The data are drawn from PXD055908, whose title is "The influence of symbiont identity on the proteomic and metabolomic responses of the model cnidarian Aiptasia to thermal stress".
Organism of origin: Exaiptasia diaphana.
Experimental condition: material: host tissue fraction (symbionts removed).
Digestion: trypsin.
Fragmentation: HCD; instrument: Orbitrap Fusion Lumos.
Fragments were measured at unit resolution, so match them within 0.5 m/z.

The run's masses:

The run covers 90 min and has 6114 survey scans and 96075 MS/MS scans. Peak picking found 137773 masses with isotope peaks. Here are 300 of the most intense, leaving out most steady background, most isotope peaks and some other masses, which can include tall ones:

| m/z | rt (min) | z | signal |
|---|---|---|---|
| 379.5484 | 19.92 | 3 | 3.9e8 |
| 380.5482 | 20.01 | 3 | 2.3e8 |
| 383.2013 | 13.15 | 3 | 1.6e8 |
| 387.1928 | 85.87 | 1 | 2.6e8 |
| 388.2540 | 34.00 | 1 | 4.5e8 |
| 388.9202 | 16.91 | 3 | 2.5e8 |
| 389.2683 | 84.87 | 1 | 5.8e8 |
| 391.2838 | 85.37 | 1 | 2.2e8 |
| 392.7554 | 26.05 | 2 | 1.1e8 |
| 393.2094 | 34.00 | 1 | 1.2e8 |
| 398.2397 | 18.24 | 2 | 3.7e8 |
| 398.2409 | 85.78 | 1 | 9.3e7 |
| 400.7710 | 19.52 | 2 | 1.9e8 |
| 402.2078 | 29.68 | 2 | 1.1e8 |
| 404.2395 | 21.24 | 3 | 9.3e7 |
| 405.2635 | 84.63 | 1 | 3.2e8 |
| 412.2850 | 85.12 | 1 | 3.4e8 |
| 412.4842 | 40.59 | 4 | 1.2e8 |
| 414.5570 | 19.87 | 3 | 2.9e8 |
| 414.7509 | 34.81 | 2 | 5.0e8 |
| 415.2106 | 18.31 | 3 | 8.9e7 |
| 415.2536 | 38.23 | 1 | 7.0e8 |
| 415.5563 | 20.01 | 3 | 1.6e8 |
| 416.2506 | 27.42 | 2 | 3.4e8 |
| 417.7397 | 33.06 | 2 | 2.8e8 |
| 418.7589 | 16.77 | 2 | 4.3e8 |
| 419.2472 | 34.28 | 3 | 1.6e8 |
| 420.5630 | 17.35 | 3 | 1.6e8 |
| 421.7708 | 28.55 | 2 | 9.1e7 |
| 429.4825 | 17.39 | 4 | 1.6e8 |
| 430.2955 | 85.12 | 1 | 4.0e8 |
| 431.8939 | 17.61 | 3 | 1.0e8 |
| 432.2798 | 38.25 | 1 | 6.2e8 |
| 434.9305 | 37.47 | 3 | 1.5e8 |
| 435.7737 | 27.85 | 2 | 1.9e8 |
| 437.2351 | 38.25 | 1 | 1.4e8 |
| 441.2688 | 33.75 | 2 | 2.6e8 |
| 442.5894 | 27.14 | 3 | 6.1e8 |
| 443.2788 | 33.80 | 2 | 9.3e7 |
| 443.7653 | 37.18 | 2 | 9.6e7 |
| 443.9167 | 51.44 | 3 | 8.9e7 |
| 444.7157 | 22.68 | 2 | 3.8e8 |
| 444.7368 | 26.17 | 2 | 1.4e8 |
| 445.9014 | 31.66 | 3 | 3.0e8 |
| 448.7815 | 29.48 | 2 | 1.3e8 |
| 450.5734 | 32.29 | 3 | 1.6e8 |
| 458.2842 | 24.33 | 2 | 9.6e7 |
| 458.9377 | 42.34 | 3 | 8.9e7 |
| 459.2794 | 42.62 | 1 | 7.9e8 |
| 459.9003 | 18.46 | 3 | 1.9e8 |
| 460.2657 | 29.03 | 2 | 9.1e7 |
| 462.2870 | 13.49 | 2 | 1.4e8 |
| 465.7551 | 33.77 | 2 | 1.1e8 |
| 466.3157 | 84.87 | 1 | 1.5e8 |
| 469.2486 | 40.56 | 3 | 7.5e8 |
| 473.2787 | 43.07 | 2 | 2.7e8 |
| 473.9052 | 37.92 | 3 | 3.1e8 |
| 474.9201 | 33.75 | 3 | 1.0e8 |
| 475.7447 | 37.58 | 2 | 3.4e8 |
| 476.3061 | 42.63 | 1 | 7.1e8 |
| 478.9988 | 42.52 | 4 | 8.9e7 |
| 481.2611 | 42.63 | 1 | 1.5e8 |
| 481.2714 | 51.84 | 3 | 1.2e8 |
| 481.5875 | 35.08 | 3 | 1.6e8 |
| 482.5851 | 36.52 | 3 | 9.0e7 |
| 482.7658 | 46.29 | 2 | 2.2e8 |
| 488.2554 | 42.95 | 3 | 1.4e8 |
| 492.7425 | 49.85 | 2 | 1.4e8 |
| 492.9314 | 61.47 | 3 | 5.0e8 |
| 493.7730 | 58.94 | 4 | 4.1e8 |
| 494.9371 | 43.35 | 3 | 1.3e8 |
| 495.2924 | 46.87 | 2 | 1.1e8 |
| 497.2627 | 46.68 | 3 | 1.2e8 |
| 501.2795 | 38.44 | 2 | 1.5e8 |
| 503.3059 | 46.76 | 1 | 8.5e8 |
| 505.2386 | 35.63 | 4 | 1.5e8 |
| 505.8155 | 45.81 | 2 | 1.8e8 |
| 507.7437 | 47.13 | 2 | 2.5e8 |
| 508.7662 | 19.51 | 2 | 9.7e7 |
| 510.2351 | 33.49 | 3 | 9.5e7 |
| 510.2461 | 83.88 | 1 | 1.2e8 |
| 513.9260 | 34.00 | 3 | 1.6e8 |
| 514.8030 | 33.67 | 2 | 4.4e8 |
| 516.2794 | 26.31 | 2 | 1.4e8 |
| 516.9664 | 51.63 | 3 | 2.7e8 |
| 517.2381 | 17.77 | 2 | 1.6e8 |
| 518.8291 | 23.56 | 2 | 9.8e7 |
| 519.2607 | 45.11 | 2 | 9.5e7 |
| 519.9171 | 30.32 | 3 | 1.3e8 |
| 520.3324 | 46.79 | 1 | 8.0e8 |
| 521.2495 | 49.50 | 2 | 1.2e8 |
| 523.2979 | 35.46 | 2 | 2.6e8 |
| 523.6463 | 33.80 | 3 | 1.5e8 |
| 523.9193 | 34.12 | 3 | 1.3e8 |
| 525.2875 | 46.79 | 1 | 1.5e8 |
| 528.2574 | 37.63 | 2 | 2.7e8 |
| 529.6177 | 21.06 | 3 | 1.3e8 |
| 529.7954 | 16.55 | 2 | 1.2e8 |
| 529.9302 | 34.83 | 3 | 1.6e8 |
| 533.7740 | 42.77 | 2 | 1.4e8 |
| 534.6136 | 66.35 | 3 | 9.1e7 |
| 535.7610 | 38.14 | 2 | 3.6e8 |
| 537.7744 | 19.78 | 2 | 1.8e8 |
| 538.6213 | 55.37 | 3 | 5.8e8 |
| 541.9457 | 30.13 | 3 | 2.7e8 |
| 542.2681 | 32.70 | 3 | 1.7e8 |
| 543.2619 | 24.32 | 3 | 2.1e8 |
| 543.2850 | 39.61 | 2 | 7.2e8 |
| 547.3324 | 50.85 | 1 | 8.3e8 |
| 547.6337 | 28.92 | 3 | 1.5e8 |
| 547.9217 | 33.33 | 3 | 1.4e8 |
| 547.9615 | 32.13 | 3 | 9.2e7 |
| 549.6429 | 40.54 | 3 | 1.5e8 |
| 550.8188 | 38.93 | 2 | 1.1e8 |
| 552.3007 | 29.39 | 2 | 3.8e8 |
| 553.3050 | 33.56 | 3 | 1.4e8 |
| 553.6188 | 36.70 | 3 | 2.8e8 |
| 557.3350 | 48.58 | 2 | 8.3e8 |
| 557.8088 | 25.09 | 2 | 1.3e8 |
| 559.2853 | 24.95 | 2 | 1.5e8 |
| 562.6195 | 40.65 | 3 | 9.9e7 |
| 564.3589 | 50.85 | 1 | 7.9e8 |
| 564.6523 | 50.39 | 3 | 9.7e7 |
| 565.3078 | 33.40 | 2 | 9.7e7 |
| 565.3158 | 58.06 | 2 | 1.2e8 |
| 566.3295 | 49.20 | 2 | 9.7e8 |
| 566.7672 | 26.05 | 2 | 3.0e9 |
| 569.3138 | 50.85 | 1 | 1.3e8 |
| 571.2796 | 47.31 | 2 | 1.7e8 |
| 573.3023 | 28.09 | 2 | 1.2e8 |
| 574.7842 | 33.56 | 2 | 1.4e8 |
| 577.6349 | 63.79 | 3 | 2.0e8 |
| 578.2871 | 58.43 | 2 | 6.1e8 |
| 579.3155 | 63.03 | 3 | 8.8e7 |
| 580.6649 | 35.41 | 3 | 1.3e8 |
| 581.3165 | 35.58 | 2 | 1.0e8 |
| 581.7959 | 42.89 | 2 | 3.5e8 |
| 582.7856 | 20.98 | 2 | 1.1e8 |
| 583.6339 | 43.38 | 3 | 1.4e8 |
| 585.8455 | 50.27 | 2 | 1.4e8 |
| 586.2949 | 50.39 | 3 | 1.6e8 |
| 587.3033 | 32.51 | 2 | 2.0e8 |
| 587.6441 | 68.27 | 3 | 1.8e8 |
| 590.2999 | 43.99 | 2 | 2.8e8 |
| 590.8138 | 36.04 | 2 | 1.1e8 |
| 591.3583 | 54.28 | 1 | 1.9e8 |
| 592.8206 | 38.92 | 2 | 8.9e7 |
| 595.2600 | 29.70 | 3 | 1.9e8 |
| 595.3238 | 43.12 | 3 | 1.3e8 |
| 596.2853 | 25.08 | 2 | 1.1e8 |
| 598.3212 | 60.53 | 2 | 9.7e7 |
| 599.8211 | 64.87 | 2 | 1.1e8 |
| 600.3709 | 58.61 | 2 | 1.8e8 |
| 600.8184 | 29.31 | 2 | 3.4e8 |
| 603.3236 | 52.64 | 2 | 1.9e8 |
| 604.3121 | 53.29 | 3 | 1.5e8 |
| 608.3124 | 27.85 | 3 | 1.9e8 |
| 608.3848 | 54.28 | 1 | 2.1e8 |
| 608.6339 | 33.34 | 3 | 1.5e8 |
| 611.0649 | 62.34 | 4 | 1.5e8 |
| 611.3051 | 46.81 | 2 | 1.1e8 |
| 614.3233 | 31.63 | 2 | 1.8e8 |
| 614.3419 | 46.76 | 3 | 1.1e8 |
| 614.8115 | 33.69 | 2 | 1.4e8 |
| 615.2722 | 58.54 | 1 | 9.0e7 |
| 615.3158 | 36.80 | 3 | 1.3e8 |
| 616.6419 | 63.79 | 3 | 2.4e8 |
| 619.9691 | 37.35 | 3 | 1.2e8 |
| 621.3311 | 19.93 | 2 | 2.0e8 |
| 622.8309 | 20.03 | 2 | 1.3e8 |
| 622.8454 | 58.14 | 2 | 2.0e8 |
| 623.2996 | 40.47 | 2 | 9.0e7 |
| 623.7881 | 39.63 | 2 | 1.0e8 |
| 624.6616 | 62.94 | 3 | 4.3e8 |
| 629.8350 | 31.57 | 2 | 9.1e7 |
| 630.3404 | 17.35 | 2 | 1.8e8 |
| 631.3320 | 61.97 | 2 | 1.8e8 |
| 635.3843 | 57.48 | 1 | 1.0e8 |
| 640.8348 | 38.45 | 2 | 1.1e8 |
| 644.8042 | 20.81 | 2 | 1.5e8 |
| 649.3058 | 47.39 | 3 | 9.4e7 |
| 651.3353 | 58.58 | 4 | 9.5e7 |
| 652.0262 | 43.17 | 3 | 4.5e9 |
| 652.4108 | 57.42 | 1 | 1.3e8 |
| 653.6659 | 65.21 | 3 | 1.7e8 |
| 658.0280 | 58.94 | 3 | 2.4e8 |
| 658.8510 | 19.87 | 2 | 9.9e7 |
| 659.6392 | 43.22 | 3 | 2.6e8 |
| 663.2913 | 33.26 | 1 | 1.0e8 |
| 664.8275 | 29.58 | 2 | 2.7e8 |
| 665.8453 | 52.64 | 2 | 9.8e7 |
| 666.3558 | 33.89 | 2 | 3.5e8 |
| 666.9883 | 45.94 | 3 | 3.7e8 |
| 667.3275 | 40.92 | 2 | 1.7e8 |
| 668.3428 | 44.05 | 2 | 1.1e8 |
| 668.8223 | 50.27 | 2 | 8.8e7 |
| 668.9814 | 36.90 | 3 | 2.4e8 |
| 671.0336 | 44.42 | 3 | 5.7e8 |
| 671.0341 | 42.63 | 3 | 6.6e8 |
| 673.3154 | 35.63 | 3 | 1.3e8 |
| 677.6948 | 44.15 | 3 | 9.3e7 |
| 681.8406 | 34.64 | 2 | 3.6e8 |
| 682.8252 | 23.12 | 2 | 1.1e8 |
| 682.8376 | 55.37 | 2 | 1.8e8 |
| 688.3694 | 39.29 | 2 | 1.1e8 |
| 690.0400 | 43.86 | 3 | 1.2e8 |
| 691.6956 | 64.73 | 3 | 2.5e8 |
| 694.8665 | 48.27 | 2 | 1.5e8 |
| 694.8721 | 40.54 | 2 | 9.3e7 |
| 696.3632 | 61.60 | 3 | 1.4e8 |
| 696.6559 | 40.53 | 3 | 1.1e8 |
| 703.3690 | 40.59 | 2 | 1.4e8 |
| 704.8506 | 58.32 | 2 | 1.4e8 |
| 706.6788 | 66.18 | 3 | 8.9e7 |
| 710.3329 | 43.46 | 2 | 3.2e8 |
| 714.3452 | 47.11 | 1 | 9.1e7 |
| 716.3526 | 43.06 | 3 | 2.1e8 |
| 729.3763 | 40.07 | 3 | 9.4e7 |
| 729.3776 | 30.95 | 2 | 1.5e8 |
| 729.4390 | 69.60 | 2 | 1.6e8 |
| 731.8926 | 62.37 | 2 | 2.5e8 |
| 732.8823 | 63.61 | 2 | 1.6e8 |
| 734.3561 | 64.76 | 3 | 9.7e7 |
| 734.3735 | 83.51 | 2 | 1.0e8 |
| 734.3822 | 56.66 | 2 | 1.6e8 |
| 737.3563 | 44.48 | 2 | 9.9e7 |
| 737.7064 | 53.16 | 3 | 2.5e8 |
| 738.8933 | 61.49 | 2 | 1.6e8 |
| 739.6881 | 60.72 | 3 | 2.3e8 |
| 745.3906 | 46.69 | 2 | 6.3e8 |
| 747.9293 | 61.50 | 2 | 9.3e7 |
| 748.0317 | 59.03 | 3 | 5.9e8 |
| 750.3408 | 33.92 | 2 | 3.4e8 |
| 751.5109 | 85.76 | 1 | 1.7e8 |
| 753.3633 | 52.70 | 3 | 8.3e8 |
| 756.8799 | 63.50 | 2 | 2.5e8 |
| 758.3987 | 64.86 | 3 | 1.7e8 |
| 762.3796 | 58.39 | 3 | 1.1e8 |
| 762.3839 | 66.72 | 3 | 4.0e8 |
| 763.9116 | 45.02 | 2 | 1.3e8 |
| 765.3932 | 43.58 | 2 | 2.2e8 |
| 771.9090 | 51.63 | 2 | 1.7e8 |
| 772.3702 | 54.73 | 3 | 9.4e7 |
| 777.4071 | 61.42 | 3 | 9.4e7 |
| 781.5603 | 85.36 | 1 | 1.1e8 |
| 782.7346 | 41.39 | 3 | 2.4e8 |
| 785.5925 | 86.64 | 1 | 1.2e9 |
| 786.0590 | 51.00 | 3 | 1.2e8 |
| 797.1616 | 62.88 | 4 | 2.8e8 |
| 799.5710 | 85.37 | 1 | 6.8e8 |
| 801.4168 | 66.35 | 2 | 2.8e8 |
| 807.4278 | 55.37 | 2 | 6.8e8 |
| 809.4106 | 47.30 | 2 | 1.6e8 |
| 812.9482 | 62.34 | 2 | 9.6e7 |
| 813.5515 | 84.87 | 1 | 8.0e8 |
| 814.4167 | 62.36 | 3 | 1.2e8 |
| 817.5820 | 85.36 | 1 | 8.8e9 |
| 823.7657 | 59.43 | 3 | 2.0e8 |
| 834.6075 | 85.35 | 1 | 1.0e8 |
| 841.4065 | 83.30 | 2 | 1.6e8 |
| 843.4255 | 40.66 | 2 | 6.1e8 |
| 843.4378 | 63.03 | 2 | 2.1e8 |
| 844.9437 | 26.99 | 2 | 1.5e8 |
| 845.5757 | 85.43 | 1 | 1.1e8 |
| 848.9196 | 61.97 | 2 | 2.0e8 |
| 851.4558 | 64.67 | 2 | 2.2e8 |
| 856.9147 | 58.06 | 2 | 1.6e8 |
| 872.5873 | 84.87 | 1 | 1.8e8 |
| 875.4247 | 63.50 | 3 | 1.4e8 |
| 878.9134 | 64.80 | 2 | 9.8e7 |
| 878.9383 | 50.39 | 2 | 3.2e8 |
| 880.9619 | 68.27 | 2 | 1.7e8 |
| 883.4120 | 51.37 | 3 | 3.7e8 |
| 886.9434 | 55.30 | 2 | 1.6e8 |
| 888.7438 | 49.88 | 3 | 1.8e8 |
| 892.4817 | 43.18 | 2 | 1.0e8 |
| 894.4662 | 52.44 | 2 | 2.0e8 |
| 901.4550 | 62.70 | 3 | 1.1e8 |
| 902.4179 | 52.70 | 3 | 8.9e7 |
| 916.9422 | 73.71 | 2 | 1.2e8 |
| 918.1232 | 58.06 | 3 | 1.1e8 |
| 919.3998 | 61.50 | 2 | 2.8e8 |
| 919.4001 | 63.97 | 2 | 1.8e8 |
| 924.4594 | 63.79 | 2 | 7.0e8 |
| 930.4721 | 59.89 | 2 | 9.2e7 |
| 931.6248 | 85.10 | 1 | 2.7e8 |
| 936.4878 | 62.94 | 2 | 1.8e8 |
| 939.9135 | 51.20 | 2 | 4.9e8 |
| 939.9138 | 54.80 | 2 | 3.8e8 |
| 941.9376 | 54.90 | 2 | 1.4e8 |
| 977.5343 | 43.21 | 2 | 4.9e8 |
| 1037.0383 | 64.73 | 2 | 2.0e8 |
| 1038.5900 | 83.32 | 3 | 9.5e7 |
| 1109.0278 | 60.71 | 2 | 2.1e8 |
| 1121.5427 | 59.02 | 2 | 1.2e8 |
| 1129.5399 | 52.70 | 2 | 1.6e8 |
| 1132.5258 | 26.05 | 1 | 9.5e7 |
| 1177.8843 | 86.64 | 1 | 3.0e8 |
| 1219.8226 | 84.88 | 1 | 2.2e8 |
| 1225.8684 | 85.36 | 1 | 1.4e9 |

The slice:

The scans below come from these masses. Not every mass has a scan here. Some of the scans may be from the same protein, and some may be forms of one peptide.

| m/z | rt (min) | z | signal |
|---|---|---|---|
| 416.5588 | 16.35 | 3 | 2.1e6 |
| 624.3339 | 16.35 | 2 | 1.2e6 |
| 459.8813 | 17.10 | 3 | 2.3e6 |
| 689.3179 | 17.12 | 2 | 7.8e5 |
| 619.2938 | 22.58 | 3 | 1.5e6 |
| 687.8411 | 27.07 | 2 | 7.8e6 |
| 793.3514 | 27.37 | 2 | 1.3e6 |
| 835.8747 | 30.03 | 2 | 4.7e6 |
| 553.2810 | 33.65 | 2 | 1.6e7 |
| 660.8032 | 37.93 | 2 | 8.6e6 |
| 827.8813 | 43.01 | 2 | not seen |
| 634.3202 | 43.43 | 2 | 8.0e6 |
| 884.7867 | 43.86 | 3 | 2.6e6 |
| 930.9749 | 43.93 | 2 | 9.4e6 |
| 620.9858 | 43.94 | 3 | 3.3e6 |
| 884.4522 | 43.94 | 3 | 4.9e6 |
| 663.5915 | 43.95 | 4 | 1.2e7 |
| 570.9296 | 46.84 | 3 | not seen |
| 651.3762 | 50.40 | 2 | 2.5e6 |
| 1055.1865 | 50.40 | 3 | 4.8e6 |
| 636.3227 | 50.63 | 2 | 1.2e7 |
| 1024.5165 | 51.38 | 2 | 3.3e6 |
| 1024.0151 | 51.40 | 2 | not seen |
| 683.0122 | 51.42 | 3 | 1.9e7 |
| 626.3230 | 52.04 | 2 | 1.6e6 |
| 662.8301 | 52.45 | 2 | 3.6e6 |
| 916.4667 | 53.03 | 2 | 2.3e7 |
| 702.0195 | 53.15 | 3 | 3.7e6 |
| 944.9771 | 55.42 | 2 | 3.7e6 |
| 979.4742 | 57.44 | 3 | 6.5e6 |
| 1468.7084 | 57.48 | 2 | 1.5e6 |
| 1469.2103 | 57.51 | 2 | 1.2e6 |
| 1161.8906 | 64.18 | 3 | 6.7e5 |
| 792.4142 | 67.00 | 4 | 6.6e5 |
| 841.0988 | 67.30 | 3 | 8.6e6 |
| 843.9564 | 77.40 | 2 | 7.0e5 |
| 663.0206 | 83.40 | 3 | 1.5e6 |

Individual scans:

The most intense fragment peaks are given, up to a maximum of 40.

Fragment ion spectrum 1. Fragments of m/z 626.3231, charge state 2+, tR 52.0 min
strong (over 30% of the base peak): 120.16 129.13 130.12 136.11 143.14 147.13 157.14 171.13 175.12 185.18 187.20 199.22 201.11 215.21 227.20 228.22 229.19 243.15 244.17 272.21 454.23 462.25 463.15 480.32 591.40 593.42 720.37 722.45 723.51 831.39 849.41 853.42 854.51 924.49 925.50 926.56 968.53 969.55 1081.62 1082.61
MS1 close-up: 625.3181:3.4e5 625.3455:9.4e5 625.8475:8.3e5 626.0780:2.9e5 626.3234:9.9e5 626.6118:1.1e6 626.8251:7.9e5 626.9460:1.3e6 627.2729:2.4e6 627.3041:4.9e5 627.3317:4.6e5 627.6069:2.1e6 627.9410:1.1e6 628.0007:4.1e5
What each peak is:
y1	175.12
y4	480.32
y5	593.42
y6	722.45
y7	853.42
y8	968.53
y9	1081.62
b2	171.13
y1-H2O	157.14
a2	143.14
immonium Y	136.11
y7+i	854.51
y8+i	969.55
y9+i	1082.61
Suggested sequence: VALDMEIAAYR
Assignment confidence: firm, 99%

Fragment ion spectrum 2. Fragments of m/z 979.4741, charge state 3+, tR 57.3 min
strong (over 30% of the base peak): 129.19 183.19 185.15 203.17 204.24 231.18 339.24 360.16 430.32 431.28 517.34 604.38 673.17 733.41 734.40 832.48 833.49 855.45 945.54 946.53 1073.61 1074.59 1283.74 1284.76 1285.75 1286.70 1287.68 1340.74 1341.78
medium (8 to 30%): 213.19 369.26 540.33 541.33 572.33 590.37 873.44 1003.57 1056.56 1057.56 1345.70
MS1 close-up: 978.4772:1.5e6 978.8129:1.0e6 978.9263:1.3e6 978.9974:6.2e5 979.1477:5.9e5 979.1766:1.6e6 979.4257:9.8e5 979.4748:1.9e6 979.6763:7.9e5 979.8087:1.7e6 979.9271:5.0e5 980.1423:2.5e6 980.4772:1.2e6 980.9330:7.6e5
What each peak is:
y2	204.24
y4	430.32
y5	517.34
y6	604.38
y7	733.41
y8	832.48
y9	945.54
y10	1073.61
y12	1283.74
y13	1340.74
b2	231.18
b3	360.16
b5	590.37
y1-H2O	129.19
y10-NH3	1056.56
b2-H2O	213.19
b5-H2O	572.33
b8-H2O	873.44
a2	203.17
y4+i	431.28
y8+i	833.49
y9+i	946.53
y10+i	1074.59
y12+i	1284.76
y13+i	1341.78
Suggested sequence: TEETESTITTTTTAEGPIQIVESSPEGK
Assignment confidence: good, 90%

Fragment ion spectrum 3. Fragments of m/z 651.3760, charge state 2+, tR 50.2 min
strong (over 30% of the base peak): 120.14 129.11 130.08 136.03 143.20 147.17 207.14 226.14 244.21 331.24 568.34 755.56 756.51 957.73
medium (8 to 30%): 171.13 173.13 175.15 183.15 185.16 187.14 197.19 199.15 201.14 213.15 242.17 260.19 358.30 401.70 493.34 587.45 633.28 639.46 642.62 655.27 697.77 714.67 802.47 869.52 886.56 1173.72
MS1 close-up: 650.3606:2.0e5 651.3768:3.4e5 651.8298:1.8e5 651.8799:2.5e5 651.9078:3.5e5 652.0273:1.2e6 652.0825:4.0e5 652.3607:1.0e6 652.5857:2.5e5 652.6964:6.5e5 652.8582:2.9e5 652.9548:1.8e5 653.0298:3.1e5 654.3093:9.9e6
What each peak is:
y1	147.17
y2	260.19
y10	1173.72
y10^2	587.45
b2	226.14
y1-H2O	129.11
y2-H2O	242.17
prec-H2O^2	642.62
immonium F	120.14
Suggested sequence: KPDFLQLAELK
Assignment confidence: good, 90%

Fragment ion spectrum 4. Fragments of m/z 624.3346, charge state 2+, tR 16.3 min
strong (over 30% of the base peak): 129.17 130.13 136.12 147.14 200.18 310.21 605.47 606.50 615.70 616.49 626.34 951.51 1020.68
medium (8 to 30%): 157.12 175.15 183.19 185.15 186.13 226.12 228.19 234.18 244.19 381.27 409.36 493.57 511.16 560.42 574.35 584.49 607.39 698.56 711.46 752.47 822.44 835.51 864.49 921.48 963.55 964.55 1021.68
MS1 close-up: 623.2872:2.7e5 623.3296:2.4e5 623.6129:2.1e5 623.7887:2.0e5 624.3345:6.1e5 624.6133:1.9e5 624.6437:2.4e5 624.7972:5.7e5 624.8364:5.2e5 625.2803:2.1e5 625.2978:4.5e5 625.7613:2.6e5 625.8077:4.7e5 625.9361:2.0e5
What each peak is:
y1	147.14
y2	310.21
y3	409.36
y5	605.47
y7	835.51
y8	963.55
y9	1020.68
y10^2	560.42
b2	228.19
y1-H2O	129.17
b6-NH3	626.34
b8-NH3	822.44
b9-NH3	921.48
a2	200.18
prec-H2O^2	615.70
immonium Y	136.12
y8+i	964.55
y9+i	1021.68
Suggested sequence: QVGKDDPVVYK
Assignment confidence: firm, 99%

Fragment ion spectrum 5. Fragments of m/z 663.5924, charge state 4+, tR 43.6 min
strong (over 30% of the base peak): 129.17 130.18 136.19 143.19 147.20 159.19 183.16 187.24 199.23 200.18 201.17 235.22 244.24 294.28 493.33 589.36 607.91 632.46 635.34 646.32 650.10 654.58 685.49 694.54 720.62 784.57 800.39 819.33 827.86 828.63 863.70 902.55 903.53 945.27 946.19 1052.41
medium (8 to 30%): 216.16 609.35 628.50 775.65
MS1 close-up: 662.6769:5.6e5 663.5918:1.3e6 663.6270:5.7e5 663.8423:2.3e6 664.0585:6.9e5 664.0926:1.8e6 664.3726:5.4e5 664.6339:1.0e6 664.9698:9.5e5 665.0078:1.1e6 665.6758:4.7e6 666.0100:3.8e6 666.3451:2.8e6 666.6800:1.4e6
What each peak is:
y1	147.20
y2	294.28
y8	902.55
y14^2	720.62
y15^2	784.57
y16^2	827.86
y17^2	863.70
y18^2	945.27
y20^2	1052.41
b2	200.18
b12^2	635.34
y1-H2O	129.17
y15-H2O^2	775.65
immonium Y	136.19
y8+i	903.53
Suggested sequence: AQSYVTIYASQGGGTHKPPSDIVFK
Assignment confidence: firm, 99%

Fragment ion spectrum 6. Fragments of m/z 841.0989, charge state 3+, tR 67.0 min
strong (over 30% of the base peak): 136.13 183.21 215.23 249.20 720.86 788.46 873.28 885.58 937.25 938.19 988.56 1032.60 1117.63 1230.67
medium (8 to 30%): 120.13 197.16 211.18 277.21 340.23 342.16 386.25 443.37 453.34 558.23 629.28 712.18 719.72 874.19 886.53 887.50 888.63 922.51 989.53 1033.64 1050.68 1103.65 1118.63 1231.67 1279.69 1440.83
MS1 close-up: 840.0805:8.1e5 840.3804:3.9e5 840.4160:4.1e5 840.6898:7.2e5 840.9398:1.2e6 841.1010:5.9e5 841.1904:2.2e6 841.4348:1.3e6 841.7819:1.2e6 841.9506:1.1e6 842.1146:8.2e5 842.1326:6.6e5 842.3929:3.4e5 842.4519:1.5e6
What each peak is: none made
Suggested sequence: unknown

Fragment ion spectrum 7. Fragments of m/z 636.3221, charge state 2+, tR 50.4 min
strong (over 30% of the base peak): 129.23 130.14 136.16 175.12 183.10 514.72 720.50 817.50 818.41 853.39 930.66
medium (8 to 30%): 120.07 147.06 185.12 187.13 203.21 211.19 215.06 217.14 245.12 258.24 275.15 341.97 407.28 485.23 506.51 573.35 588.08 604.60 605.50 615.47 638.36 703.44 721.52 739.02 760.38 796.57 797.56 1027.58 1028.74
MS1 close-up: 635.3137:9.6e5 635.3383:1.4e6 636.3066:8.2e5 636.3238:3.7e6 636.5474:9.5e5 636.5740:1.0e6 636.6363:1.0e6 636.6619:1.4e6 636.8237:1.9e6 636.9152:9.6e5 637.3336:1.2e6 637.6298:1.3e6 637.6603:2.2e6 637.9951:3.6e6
What each peak is:
y1	175.12
y5	703.44
y6	760.38
y7	817.50
y8	930.66
y9	1027.58
y9^2	514.72
b2	245.12
a2	217.14
y7+i	818.41
y9+i	1028.74
Suggested sequence: DEPLGGWTIQR
Assignment confidence: firm, 99%

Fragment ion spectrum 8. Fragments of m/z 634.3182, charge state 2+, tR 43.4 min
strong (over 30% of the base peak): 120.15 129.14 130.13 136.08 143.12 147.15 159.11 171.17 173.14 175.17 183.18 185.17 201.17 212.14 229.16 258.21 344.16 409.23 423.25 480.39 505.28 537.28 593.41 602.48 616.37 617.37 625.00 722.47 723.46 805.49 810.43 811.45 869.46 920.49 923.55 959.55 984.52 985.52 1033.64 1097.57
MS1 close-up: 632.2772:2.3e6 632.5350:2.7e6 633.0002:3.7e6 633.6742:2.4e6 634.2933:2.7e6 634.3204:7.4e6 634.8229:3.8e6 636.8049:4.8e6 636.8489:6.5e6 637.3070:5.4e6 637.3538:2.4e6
Compared with scan 1, the neutral mass is about 15.99 Da heavier. The peaks in common include that scan's b2, y1, y4, y5 and y6. Moved by the same mass: that scan's y7 to 869.46, y8 to 984.52, y9 to 1097.57.
What each peak is:
y1	175.17
y3	409.23
y4	480.39
y5	593.41
y6	722.47
y7	869.46
y8	984.52
y9	1097.57
b2	171.17
a2	143.12
immonium Y	136.08
y8+i	985.52
Suggested sequence: VALDM[Oxidation]EIAAYR
Assignment confidence: firm, 99%

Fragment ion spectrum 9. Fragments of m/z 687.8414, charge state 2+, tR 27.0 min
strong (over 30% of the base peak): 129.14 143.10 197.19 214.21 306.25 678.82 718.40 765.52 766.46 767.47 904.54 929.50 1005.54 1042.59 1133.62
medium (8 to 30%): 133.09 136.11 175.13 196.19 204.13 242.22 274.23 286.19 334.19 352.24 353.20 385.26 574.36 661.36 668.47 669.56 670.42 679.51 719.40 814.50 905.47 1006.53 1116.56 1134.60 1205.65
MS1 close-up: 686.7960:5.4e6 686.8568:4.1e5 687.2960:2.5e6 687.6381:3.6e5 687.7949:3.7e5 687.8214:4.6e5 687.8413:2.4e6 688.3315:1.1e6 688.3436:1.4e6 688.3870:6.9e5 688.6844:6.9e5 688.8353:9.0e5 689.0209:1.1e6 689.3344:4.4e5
What each peak is:
y1	175.13
y2	274.23
y5	574.36
y6	661.36
y7	718.40
y8	904.54
y9	1005.54
y10	1133.62
b2	242.22
y3-H2O	385.26
y10-NH3	1116.56
b3-H2O	352.24
b3-NH3	353.20
a2	214.21
prec-H2O^2	678.82
y7+i	719.40
y8+i	905.47
y9+i	1006.53
y10+i	1134.60
Suggested sequence: QIQTWGSGNEVR
Assignment confidence: firm, 99%

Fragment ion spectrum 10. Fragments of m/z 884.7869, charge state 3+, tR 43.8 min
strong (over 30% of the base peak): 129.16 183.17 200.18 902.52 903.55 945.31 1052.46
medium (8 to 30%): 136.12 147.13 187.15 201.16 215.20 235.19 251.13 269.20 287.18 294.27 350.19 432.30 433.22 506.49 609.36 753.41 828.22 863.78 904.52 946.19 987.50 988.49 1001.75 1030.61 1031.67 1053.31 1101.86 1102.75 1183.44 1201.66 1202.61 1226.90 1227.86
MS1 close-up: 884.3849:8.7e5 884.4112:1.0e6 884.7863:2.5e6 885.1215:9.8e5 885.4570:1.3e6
What each peak is:
y1	147.13
y2	294.27
y4	506.49
y8	902.52
y9	1030.61
y16^2	828.22
y17^2	863.78
y18^2	945.31
y19^2	1001.75
y20^2	1052.46
y21^2	1101.86
y22^2	1183.44
y23^2	1226.90
b2	200.18
b3	287.18
y1-H2O	129.16
b2-NH3	183.17
b3-H2O	269.20
b4-H2O	432.30
b4-NH3	433.22
immonium Y	136.12
y8+i	903.55
y9+i	1031.67
Suggested sequence: AQSYVTIYASQGGGTHKPPSDIVFK isolated at M+1
Assignment confidence: firm, 98%

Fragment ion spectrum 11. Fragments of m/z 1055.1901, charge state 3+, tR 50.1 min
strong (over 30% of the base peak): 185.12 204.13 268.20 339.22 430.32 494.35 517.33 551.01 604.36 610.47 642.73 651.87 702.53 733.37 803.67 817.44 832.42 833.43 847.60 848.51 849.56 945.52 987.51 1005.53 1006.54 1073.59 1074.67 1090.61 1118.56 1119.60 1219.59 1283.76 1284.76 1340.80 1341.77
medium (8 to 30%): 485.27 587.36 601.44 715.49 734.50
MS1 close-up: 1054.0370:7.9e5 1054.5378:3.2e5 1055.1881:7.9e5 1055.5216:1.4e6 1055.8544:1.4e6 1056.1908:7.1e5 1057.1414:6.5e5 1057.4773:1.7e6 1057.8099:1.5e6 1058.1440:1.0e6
Compared with scan 2, this peptide measures about 227.15 Da heavier. The peaks in common include scan 2's y5, y6, y7, y8, y9, y10, y12 and y13. Moved by the same mass: that scan's b3 to 587.36 (b5 here), b5 to 817.44 (b7 here).
What each peak is:
y2	204.13
y4	430.32
y5	517.33
y6	604.36
y7	733.37
y8	832.42
y9	945.52
y10	1073.59
y12	1283.76
y13	1340.80
b5	587.36
b7	817.44
b9	1005.53
b10	1118.56
b11	1219.59
b11^2	610.47
y7-H2O	715.49
b9-H2O	987.51
b11-H2O^2	601.44
y7+i	734.50
y8+i	833.43
b9+i	1006.54
y10+i	1074.67
b10+i	1119.60
y12+i	1284.76
y13+i	1341.77
Suggested sequence: ARTEETESTITTTTTAEGPIQIVESSPEGK
Assignment confidence: firm, 99%

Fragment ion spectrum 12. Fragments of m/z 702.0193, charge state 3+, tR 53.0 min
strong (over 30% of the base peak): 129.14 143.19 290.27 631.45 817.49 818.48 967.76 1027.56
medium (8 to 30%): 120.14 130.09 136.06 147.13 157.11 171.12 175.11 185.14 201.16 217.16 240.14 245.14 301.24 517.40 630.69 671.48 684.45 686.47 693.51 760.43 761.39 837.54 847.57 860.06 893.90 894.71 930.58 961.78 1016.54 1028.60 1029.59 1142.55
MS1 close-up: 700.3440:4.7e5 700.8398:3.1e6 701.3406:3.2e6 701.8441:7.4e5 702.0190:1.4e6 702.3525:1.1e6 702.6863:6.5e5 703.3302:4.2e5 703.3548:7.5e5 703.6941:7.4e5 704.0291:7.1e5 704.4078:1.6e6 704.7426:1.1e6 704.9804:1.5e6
What each peak is:
y1	175.11
y4	517.40
y6	760.43
y7	817.49
y8	930.58
y9	1027.56
y16^2	893.90
y17^2	967.76
b1	171.12
y1-H2O	157.11
y5-NH3	686.47
a1	143.19
a2	290.27
immonium F	120.14
y7+i	818.48
y9+i	1028.60
Suggested sequence: [Carbamidomethyl]-LFNSGEKDEPLGGWTIQR
Assignment confidence: tentative, 40%

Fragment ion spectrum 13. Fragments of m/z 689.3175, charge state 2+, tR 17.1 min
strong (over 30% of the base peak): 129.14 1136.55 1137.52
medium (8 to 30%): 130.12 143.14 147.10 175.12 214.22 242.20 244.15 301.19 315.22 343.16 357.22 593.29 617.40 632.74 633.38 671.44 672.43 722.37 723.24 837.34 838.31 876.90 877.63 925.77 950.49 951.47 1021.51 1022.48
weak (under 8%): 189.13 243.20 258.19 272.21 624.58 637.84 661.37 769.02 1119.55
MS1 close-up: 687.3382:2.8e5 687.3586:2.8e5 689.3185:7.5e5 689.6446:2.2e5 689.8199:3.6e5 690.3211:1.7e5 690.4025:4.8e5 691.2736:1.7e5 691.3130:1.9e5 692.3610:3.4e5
What each peak is:
y1	175.12
y4	593.29
y5	722.37
y6	837.34
y7	950.49
y8	1021.51
y9	1136.55
y10^2	632.74
b2	242.20
b3	357.22
y9-NH3	1119.55
a2	214.22
y5+i	723.24
y6+i	838.31
y7+i	951.47
y8+i	1022.48
y9+i	1137.52
Suggested sequence: IKDALDEC[Carbamidomethyl]EER
Assignment confidence: firm, 99%

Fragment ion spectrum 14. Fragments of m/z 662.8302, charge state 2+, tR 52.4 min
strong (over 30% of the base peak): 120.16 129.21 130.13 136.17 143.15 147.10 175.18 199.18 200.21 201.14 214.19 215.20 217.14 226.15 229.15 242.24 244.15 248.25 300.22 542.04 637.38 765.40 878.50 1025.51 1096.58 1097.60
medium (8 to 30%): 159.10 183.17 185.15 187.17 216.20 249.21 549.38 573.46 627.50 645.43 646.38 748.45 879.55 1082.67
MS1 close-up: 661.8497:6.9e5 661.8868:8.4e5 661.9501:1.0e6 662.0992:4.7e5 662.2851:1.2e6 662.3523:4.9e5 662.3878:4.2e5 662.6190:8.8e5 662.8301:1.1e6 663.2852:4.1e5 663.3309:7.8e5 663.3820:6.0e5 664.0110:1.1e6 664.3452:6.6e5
What each peak is:
y1	175.18
y5	637.38
y6	765.40
y7	878.50
y8	1025.51
y9	1096.58
b2	229.15
b3	300.22
y6-NH3	748.45
a2	201.14
immonium F	120.16
y7+i	879.55
y9+i	1097.60
Suggested sequence: VEAFLQGFEER
Assignment confidence: firm, 99%

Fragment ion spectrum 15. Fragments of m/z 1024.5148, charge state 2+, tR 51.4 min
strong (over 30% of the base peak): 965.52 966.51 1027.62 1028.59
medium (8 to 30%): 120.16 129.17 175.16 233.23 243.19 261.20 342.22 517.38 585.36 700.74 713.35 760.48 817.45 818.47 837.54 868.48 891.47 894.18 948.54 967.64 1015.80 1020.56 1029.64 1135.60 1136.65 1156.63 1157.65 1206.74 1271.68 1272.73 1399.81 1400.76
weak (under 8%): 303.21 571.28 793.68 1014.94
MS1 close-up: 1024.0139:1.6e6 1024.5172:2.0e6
What each peak is:
y1	175.16
y2	303.21
y4	517.38
y6	760.48
y7	817.45
y9	1027.62
y10	1156.63
y11	1271.68
y12	1399.81
y12^2	700.74
y14^2	793.68
y16^2	894.18
b2	261.20
b8	891.47
b9	1020.56
b2-H2O	243.19
a2	233.23
prec-H2O^2	1014.94
immonium F	120.16
y7+i	818.47
y9+i	1028.59
y10+i	1157.65
y11+i	1272.73
y12+i	1400.76
Suggested sequence: LFNSGEKDEPLGGWTIQR isolated at M+1
Assignment confidence: firm, 99%

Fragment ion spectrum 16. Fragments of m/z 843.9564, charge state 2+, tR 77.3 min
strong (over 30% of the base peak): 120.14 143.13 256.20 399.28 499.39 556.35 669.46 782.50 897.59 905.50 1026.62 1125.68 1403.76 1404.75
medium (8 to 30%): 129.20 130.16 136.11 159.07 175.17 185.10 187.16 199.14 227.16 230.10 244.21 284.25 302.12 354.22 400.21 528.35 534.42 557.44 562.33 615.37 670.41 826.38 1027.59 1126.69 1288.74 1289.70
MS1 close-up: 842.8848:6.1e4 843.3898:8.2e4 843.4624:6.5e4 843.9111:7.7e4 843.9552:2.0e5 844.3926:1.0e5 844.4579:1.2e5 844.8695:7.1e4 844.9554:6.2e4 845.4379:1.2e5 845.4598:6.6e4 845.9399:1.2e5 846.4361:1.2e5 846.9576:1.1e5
What each peak is:
y1	175.17
y4	499.39
y5	556.35
y6	669.46
y7	782.50
y8	897.59
y9	1026.62
y10	1125.68
y11	1288.74
y12	1403.76
b2	284.25
b3	399.28
b4	562.33
b7	905.50
a1	143.13
a2	256.20
a4	534.42
immonium Y	136.11
b3+i	400.21
y5+i	557.44
y6+i	670.41
y9+i	1027.59
y10+i	1126.69
y11+i	1289.70
y12+i	1404.75
Suggested sequence: [Carbamidomethyl]-LLDYVEDLIGPNIR
Assignment confidence: tentative, 60%

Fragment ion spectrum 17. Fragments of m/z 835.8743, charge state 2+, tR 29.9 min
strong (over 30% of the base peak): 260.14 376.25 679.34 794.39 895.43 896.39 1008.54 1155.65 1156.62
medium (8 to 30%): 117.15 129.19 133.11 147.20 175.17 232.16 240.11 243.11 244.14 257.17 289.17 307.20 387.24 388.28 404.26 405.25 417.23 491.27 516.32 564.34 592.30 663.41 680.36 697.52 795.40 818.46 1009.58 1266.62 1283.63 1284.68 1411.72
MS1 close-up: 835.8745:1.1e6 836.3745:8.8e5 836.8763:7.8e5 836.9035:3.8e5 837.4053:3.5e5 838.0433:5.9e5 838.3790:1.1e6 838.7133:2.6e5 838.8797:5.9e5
What each peak is:
y1	175.17
y3	289.17
y4	376.25
y5	491.27
y6	592.30
y7	679.34
y8	794.39
y9	895.43
y10	1008.54
y11	1155.65
y12	1283.63
y13	1411.72
b2	260.14
b3	388.28
b4	516.32
b5	663.41
y12-NH3	1266.62
y13-H2O^2	697.52
b2-NH3	243.11
y2 or a2	232.16
y7+i	680.36
y8+i	795.40
y9+i	896.39
y10+i	1009.58
y11+i	1156.62
y12+i	1284.68
Suggested sequence: VC[Carbamidomethyl]QQFITDSTDSGGR
Assignment confidence: firm, 99%

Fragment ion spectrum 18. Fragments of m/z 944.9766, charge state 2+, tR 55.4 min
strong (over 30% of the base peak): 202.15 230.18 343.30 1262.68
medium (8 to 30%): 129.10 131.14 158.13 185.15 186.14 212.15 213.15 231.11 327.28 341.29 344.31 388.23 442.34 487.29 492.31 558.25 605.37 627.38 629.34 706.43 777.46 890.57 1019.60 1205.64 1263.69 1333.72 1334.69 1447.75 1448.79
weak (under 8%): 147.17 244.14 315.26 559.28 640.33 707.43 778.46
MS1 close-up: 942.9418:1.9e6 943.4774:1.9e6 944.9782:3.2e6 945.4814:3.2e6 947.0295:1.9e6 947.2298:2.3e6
What each peak is:
y1	147.17
y4	492.31
y5	605.37
y6	706.43
y7	777.46
y8	890.57
y9	1019.60
y11	1205.64
y12	1262.68
y13	1333.72
y14	1447.75
b2	230.18
b3	343.30
b4	442.34
b6	627.38
y1-H2O	129.10
y3-NH3	388.23
b2-H2O	212.15
a1	131.14
a2	202.15
a3	315.26
y6+i	707.43
y7+i	778.46
y12+i	1263.69
y13+i	1334.69
y14+i	1448.79
Suggested sequence: [Carbamidomethyl]-TALVNAGGEELATLSEEK
Assignment confidence: fair, 70%

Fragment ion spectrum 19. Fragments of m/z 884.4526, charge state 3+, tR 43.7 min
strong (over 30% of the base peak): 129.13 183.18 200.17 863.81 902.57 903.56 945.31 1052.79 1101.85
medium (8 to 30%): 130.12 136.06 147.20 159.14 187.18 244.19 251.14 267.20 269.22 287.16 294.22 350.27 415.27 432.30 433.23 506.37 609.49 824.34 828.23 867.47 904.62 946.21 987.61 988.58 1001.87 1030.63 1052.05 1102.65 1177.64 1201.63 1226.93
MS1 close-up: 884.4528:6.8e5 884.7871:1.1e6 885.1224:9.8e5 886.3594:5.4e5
The same neutral mass as scan 5, at another charge and at about the same time. Shared peaks include scan 5's b2, y1, y2, y8, y16^2, y17^2, y18^2 and y20^2.
What each peak is:
y1	147.20
y2	294.22
y4	506.37
y8	902.57
y9	1030.63
y16^2	828.23
y17^2	863.81
y18^2	945.31
y19^2	1001.87
y20^2	1052.05
y21^2	1101.85
y23^2	1226.93
b2	200.17
b3	287.16
y1-H2O	129.13
b2-NH3	183.18
b3-H2O	269.22
b4-H2O	432.30
b4-NH3	433.23
immonium Y	136.06
y8+i	903.56
Suggested sequence: AQSYVTIYASQGGGTHKPPSDIVFK
Assignment confidence: firm, 99%

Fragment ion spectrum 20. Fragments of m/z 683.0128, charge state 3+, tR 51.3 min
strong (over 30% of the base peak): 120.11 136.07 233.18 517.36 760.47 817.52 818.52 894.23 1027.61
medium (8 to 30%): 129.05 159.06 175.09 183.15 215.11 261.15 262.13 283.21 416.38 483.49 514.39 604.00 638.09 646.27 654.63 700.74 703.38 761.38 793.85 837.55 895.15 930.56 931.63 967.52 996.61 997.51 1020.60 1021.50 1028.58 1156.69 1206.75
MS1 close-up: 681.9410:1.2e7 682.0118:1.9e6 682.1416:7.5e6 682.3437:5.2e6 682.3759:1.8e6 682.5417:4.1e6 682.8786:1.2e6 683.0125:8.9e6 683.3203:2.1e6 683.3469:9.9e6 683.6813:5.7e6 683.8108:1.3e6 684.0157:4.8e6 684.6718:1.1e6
Relative to scan 7, this peptide measures about 775.39 Da heavier. The peaks in common include that scan's y1, y5, y6, y7, y8, y9 and y9^2. Moved by the same mass: scan 7's b2 to 1020.60 (b9 here).
What each peak is:
y1	175.09
y3	416.38
y4	517.36
y5	703.38
y6	760.47
y7	817.52
y8	930.56
y9	1027.61
y9^2	514.39
y10	1156.69
y12^2	700.74
y14^2	793.85
y16^2	894.23
y17^2	967.52
b2	261.15
b9	1020.60
a2	233.18
immonium F	120.11
immonium W	159.06
y6+i	761.38
y7+i	818.52
b9+i	1021.50
y9+i	1028.58
Suggested sequence: LFNSGEKDEPLGGWTIQR
Assignment confidence: firm, 99%

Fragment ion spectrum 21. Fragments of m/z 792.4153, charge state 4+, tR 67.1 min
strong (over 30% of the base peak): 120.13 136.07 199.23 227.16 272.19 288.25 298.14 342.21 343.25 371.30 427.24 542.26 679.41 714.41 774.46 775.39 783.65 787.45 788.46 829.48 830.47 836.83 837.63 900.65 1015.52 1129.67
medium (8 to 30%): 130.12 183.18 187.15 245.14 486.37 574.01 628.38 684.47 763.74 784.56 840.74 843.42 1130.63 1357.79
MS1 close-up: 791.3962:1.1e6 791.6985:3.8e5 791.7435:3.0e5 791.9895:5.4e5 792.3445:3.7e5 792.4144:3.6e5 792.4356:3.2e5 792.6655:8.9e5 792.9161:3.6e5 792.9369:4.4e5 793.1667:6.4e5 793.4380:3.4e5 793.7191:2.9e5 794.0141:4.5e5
What each peak is:
y2	288.25
y7	829.48
b2-H2O	298.14
b3-H2O	427.24
b4-H2O	542.26
y14^2 or y22^3	836.83
immonium F	120.13
y7+i	830.47
Suggested sequence: EWEDVPLNSALKLPNKNEFIPTDLDIR
Assignment confidence: tentative, 60%

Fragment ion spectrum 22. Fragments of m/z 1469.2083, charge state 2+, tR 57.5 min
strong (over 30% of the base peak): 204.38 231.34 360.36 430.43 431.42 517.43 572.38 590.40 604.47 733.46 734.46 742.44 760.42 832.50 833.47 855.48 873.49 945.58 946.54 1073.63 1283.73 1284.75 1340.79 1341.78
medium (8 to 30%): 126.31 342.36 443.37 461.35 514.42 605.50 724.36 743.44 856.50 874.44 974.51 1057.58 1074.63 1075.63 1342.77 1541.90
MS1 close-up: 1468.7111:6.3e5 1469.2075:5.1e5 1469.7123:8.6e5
What each peak is:
y2	204.38
y4	430.43
y5	517.43
y6	604.47
y7	733.46
y8	832.50
y9	945.58
y10	1073.63
y12	1283.73
y13	1340.79
b2	231.34
b3	360.36
b4	461.35
b5	590.40
b3-H2O	342.36
b4-H2O	443.37
b5-H2O	572.38
b7-H2O	760.42
b8-H2O	873.49
b9-H2O	974.51
y4+i	431.42
y6+i	605.50
y7+i	734.46
y8+i	833.47
b8-H2O+i	874.44
Suggested sequence: TEETESTITTTTTAEGPIQIVESSPEGK isolated at M+1
Assignment confidence: firm, 98%

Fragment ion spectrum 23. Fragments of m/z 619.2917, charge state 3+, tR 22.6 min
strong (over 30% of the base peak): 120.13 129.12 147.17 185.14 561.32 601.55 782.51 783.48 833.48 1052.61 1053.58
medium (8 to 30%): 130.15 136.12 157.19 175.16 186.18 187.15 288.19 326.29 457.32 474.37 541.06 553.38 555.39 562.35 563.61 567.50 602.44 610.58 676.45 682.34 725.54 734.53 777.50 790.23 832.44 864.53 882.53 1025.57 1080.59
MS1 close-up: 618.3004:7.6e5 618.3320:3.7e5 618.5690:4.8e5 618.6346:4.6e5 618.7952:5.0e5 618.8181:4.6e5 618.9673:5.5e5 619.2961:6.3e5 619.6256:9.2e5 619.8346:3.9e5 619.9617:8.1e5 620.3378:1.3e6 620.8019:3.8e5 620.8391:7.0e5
Relative to scan 17, the neutral mass is about 185.12 Da heavier. Moved by the same mass: that scan's y3 to 474.37 (y5 here), y4 to 561.32 (y6 here), y5 to 676.45 (y7 here), y6 to 777.50 (y8 here), y7 to 864.53 (y9 here).
What each peak is:
y1	147.17
y5	474.37
y6	561.32
y7	676.45
y8	777.50
y9	864.53
y11	1080.59
y11^2	541.06
y1-H2O	129.12
y5-NH3	457.32
immonium F	120.13
Suggested sequence: VC[Carbamidomethyl]QQFITDSTDSGGRGK
Assignment confidence: firm, 99%

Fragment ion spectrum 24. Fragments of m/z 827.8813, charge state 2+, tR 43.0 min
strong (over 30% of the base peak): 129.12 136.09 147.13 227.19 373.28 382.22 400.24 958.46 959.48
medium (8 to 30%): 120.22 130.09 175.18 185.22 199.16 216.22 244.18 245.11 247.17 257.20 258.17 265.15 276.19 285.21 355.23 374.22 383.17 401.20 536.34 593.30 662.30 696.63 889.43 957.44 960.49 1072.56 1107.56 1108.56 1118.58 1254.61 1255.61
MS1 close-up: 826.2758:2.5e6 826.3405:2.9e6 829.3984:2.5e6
What each peak is:
y1	147.13
y2	276.19
y3	373.28
y4	536.34
y5	593.30
y10	1107.56
y11	1254.61
y12^2	696.63
b3	400.24
b5	662.30
b7	889.43
b8	960.49
b10	1118.58
y1-H2O	129.12
y2-H2O	258.17
y3-H2O	355.23
b3-H2O	382.22
immonium Y	136.09
y3+i	374.22
b3+i	401.20
y10+i	1108.56
y11+i	1255.61
Suggested sequence: FDHFDLNATGYPEK isolated at M+1
Assignment confidence: firm, 99%

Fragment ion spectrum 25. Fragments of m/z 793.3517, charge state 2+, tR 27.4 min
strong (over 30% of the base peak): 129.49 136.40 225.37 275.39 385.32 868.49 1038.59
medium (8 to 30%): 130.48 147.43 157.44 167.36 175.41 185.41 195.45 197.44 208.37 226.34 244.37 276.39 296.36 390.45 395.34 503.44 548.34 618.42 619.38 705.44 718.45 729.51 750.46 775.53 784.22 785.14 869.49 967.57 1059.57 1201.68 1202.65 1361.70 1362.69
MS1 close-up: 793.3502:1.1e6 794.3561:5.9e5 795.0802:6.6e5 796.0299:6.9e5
What each peak is:
y1	147.43
y3	275.39
y4	390.45
y5	503.44
y6	618.42
y7	705.44
y8	868.49
y9	967.57
y10	1038.59
y11	1201.68
y12	1361.70
b2	225.37
b3	385.32
b4	548.34
b5	619.38
b6	718.45
immonium Y	136.40
y8+i	869.49
y11+i	1202.65
y12+i	1362.69
Suggested sequence: SHC[Carbamidomethyl]YAVYSDIDGAK
Assignment confidence: firm, 99%

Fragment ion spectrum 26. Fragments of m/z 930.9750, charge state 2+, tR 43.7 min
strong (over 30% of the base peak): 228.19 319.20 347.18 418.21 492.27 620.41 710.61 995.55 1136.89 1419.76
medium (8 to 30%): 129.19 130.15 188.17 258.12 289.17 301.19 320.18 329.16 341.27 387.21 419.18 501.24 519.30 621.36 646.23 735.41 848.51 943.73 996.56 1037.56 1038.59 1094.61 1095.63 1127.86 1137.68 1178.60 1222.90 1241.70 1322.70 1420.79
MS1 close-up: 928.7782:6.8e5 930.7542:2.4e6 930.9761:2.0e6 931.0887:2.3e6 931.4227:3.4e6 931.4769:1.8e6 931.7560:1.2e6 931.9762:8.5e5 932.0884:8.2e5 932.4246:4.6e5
What each peak is:
y7	621.36
y11	1037.56
y11^2	519.30
y14	1322.70
y15	1419.76
y15^2	710.61
b2	228.19
b3	341.27
y11+i	1038.59
y15+i	1420.79
Suggested sequence: LNITPPTSPVYGSGGASSR
Assignment confidence: good, 90%

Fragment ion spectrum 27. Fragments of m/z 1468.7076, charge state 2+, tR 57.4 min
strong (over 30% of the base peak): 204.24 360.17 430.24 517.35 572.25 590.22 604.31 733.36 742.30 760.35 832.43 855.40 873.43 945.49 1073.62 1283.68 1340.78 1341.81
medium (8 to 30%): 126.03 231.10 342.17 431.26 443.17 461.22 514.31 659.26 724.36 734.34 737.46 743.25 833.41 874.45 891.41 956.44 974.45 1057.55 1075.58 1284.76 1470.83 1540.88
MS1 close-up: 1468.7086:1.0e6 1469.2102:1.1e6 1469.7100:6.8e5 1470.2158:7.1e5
The same neutral mass as scan 2, in a different charge state and at about the same time. The peaks in common include that scan's y5, y6, y7, y8, y9, y10, y12 and y13.
What each peak is:
y2	204.24
y4	430.24
y5	517.35
y6	604.31
y7	733.36
y8	832.43
y9	945.49
y10	1073.62
y12	1283.68
y13	1340.78
y15	1540.88
b2	231.10
b3	360.17
b4	461.22
b5	590.22
b8	891.41
b3-H2O	342.17
b4-H2O	443.17
b5-H2O	572.25
b6-H2O	659.26
b7-H2O	760.35
b8-H2O	873.43
b9-H2O	974.45
b10-H2O	1075.58
y4+i	431.26
y7+i	734.34
y8+i	833.41
b8-H2O+i	874.45
y12+i	1284.76
y13+i	1341.81
Suggested sequence: TEETESTITTTTTAEGPIQIVESSPEGK
Assignment confidence: firm, 99%

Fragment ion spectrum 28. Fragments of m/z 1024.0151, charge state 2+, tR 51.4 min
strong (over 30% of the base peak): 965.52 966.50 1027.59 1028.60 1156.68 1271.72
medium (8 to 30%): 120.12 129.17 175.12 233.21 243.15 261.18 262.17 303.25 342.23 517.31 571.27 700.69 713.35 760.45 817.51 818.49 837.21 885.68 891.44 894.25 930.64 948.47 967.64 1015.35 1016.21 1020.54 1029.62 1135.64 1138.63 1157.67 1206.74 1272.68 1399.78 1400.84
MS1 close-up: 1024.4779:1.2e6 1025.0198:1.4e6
The same neutral mass as scan 20, in a different charge state and at about the same time. The peaks in common include that scan's y4, y6, y7, y8, y9, y10, y12^2 and y16^2.
What each peak is:
y1	175.12
y2	303.25
y4	517.31
y6	760.45
y7	817.51
y8	930.64
y9	1027.59
y10	1156.68
y11	1271.72
y12	1399.78
y12^2	700.69
y15^2	837.21
y16^2	894.25
b2	261.18
b8	891.44
b9	1020.54
y10-H2O	1138.63
b2-H2O	243.15
a2	233.21
prec-H2O^2	1015.35
immonium F	120.12
y7+i	818.49
y9+i	1028.60
y10+i	1157.67
y11+i	1272.68
y12+i	1400.84
Suggested sequence: LFNSGEKDEPLGGWTIQR
Assignment confidence: firm, 99%

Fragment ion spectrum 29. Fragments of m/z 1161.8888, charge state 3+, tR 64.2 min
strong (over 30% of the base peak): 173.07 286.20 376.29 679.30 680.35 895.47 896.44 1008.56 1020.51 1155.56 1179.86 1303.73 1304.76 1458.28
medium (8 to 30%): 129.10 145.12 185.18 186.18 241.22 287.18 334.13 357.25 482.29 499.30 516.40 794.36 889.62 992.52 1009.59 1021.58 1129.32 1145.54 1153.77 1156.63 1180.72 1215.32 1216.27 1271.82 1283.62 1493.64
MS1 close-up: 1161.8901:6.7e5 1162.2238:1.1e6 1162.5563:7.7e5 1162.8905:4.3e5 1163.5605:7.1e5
Compared with scan 17, this peptide measures about 1812.91 Da heavier. Shared peaks include scan 17's y4, y7, y8, y9, y10, y11 and y12.
What each peak is:
y4	376.29
y7	679.30
y8	794.36
y9	895.47
y10	1008.56
y11	1155.56
y12	1283.62
y20^2	1129.32
y21^2	1179.86
y22^2	1215.32
y23^2	1271.82
y28^2	1493.64
b2	173.07
b3	286.20
b5	499.30
b5-NH3	482.29
a4	357.25
a2 or y3^2	145.12
y7+i	680.35
y9+i	896.44
y10+i	1009.59
y11+i	1156.63
Suggested sequence: TALVNAGGEELATLSEEKVC[Carbamidomethyl]QQFITDSTDSGGR
Assignment confidence: good, 90%

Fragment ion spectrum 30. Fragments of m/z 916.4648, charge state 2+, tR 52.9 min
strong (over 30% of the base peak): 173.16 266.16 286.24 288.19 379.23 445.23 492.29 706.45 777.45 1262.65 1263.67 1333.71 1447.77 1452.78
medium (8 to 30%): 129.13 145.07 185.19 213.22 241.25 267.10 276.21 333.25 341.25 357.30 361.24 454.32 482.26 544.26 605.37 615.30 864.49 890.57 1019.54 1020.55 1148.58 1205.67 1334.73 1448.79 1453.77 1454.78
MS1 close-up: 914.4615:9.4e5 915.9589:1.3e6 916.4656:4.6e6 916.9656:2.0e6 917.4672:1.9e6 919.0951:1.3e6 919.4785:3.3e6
What each peak is:
y2	276.21
y4	492.29
y5	605.37
y6	706.45
y7	777.45
y8	890.57
y9	1019.54
y10	1148.58
y11	1205.67
y12	1262.65
y13	1333.71
y14	1447.77
b2	173.16
b3	286.24
y1-H2O	129.13
b5-NH3	482.26
a2	145.07
a4	357.30
y9+i	1020.55
y12+i	1263.67
y13+i	1334.73
y14+i	1448.79
Suggested sequence: TALVNAGGEELATLSEEK
Assignment confidence: firm, 99%

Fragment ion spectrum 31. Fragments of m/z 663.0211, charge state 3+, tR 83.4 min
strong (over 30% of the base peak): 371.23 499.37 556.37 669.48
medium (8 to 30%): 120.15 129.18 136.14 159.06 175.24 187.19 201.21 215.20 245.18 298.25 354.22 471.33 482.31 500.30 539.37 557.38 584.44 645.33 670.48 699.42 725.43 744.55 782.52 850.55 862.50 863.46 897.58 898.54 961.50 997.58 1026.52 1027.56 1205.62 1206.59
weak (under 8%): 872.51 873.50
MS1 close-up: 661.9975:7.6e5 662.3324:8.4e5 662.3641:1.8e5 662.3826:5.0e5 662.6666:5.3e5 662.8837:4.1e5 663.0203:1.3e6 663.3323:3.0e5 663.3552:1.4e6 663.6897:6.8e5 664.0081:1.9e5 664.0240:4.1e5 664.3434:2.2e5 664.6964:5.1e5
What each peak is:
y1	175.24
y4	499.37
y5	556.37
y6	669.48
y7	782.52
y8	897.58
y9	1026.52
y11^2	645.33
b4	471.33
b5	584.44
b6	699.42
b7	862.50
b8	961.50
b10	1205.62
b15^2	850.55
y4-NH3	482.31
y5-NH3	539.37
immonium Y	136.14
y4+i	500.30
y5+i	557.38
y6+i	670.48
b7+i	863.46
y8+i	898.54
y9+i	1027.56
b10+i	1206.59
Suggested sequence: DNKLLDYVEDLIGPNIR
Assignment confidence: firm, 99%

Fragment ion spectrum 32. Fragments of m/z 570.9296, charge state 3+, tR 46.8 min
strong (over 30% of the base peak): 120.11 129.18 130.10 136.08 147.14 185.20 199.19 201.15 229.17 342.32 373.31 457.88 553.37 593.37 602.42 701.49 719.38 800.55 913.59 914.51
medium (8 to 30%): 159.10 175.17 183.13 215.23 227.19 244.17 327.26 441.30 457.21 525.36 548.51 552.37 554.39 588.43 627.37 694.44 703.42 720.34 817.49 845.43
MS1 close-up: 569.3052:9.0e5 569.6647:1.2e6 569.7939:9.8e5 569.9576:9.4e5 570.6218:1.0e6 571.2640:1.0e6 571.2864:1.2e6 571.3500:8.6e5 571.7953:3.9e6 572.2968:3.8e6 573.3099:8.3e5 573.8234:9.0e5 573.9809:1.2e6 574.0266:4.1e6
What each peak is:
y1	147.14
y3	373.31
y5	593.37
y6	694.44
b3	457.21
b3^2	229.17
b5	719.38
b10^2	588.43
y1-H2O	129.18
immonium F	120.11
immonium Y	136.08
b5+i	720.34
Suggested sequence: [Carbamidomethyl]-FDHFDLNATGYPEK
Assignment confidence: fair, 70%

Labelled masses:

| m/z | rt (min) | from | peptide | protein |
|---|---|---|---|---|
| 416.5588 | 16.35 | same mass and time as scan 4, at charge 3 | QVGKDDPVVYK | Lamin (A0A913XHC1) |
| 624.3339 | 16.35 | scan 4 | QVGKDDPVVYK | Lamin (A0A913XHC1) |
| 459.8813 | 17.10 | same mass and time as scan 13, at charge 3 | IKDALDEC[Carbamidomethyl]EER | Phytanoyl-CoA dioxygenase (A0A913YC09) |
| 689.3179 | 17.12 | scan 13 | IKDALDEC[Carbamidomethyl]EER | Phytanoyl-CoA dioxygenase (A0A913YC09) |
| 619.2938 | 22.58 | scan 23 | VC[Carbamidomethyl]QQFITDSTDSGGRGK | Lamin (A0A913XHC1) |
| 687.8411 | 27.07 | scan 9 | QIQTWGSGNEVR | Lamin (A0A913XHC1) |
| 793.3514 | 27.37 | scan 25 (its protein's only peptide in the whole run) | SHC[Carbamidomethyl]YAVYSDIDGAK | SAP domain-containing protein (A0A913Y7U3) (rests on one peptide) |
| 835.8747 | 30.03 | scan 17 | VC[Carbamidomethyl]QQFITDSTDSGGR | Lamin (A0A913XHC1) |
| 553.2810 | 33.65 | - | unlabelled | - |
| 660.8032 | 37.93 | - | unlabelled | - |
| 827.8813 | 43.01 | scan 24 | FDHFDLNATGYPEK isolated at M+1 | Uncharacterized protein (A0A913XXC0) |
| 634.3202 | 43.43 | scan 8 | VALDM[Oxidation]EIAAYR | Lamin (A0A913XHC1) |
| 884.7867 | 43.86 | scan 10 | AQSYVTIYASQGGGTHKPPSDIVFK isolated at M+1 | Lamin (A0A913XHC1) |
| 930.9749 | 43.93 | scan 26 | LNITPPTSPVYGSGGASSR | Lamin (A0A913XHC1) |
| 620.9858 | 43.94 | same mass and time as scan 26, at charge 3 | LNITPPTSPVYGSGGASSR | Lamin (A0A913XHC1) |
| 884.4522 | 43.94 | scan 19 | AQSYVTIYASQGGGTHKPPSDIVFK | Lamin (A0A913XHC1) |
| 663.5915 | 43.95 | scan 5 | AQSYVTIYASQGGGTHKPPSDIVFK | Lamin (A0A913XHC1) |
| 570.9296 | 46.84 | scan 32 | [Carbamidomethyl]-FDHFDLNATGYPEK (uncertain) | Uncharacterized protein (A0A913XXC0), if the peptide is right |
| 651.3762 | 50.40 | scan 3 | KPDFLQLAELK | Uncharacterized protein (A0A913XXC0) |
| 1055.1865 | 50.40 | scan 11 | ARTEETESTITTTTTAEGPIQIVESSPEGK | Lamin (A0A913XHC1) |
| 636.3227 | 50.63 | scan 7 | DEPLGGWTIQR | Lamin (A0A913XHC1) |
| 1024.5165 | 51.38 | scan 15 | LFNSGEKDEPLGGWTIQR isolated at M+1 | Lamin (A0A913XHC1) |
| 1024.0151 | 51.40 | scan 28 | LFNSGEKDEPLGGWTIQR | Lamin (A0A913XHC1) |
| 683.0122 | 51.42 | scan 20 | LFNSGEKDEPLGGWTIQR | Lamin (A0A913XHC1) |
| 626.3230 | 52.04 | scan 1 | VALDMEIAAYR | Lamin (A0A913XHC1) |
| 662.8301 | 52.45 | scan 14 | VEAFLQGFEER | Insulin-degrading enzyme (A0A913WPL3) |
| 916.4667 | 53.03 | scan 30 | TALVNAGGEELATLSEEK | Lamin (A0A913XHC1) |
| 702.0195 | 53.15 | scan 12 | [Carbamidomethyl]-LFNSGEKDEPLGGWTIQR (only a guess) | Lamin (A0A913XHC1), if the peptide is right |
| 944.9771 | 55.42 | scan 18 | [Carbamidomethyl]-TALVNAGGEELATLSEEK (uncertain) | Lamin (A0A913XHC1), if the peptide is right |
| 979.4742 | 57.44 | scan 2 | TEETESTITTTTTAEGPIQIVESSPEGK | Lamin (A0A913XHC1) |
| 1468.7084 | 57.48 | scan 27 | TEETESTITTTTTAEGPIQIVESSPEGK | Lamin (A0A913XHC1) |
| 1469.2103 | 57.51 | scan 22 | TEETESTITTTTTAEGPIQIVESSPEGK isolated at M+1 | Lamin (A0A913XHC1) |
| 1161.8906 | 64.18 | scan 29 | TALVNAGGEELATLSEEKVC[Carbamidomethyl]QQFITDSTDSGGR | Lamin (A0A913XHC1) |
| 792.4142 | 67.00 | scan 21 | EWEDVPLNSALKLPNKNEFIPTDLDIR (uncertain) | Insulin-degrading enzyme (A0A913WPL3), if the peptide is right |
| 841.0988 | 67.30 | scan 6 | unlabelled | - |
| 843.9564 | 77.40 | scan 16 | [Carbamidomethyl]-LLDYVEDLIGPNIR (uncertain) | Phytanoyl-CoA dioxygenase (A0A913YC09), if the peptide is right |
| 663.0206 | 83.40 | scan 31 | DNKLLDYVEDLIGPNIR | Phytanoyl-CoA dioxygenase (A0A913YC09) |

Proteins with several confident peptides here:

- Scans 1, 2, 4, 5, 7, 8, 9, 10, 11, 15, 17, 19, 20, 22, 23, 26, 27, 28, 29 and 30: 13 peptides of Lamin (A0A913XHC1). These scans cover residues 376-386, 396-414, 421-450, 454-482 and 491-562 of its 574 residues. Scans 12 and 18 may belong here too.
- Scans 3 and 24: 2 peptides of Uncharacterized protein (A0A913XXC0). These scans cover residues 13-26 and 47-57 of its 132 residues. Scan 32 may belong here too.
- Scans 13 and 31: 2 peptides of Phytanoyl-CoA dioxygenase (A0A913YC09). These scans cover residues 74-84 and 104-120 of its 317 residues. Scan 16 may belong here too.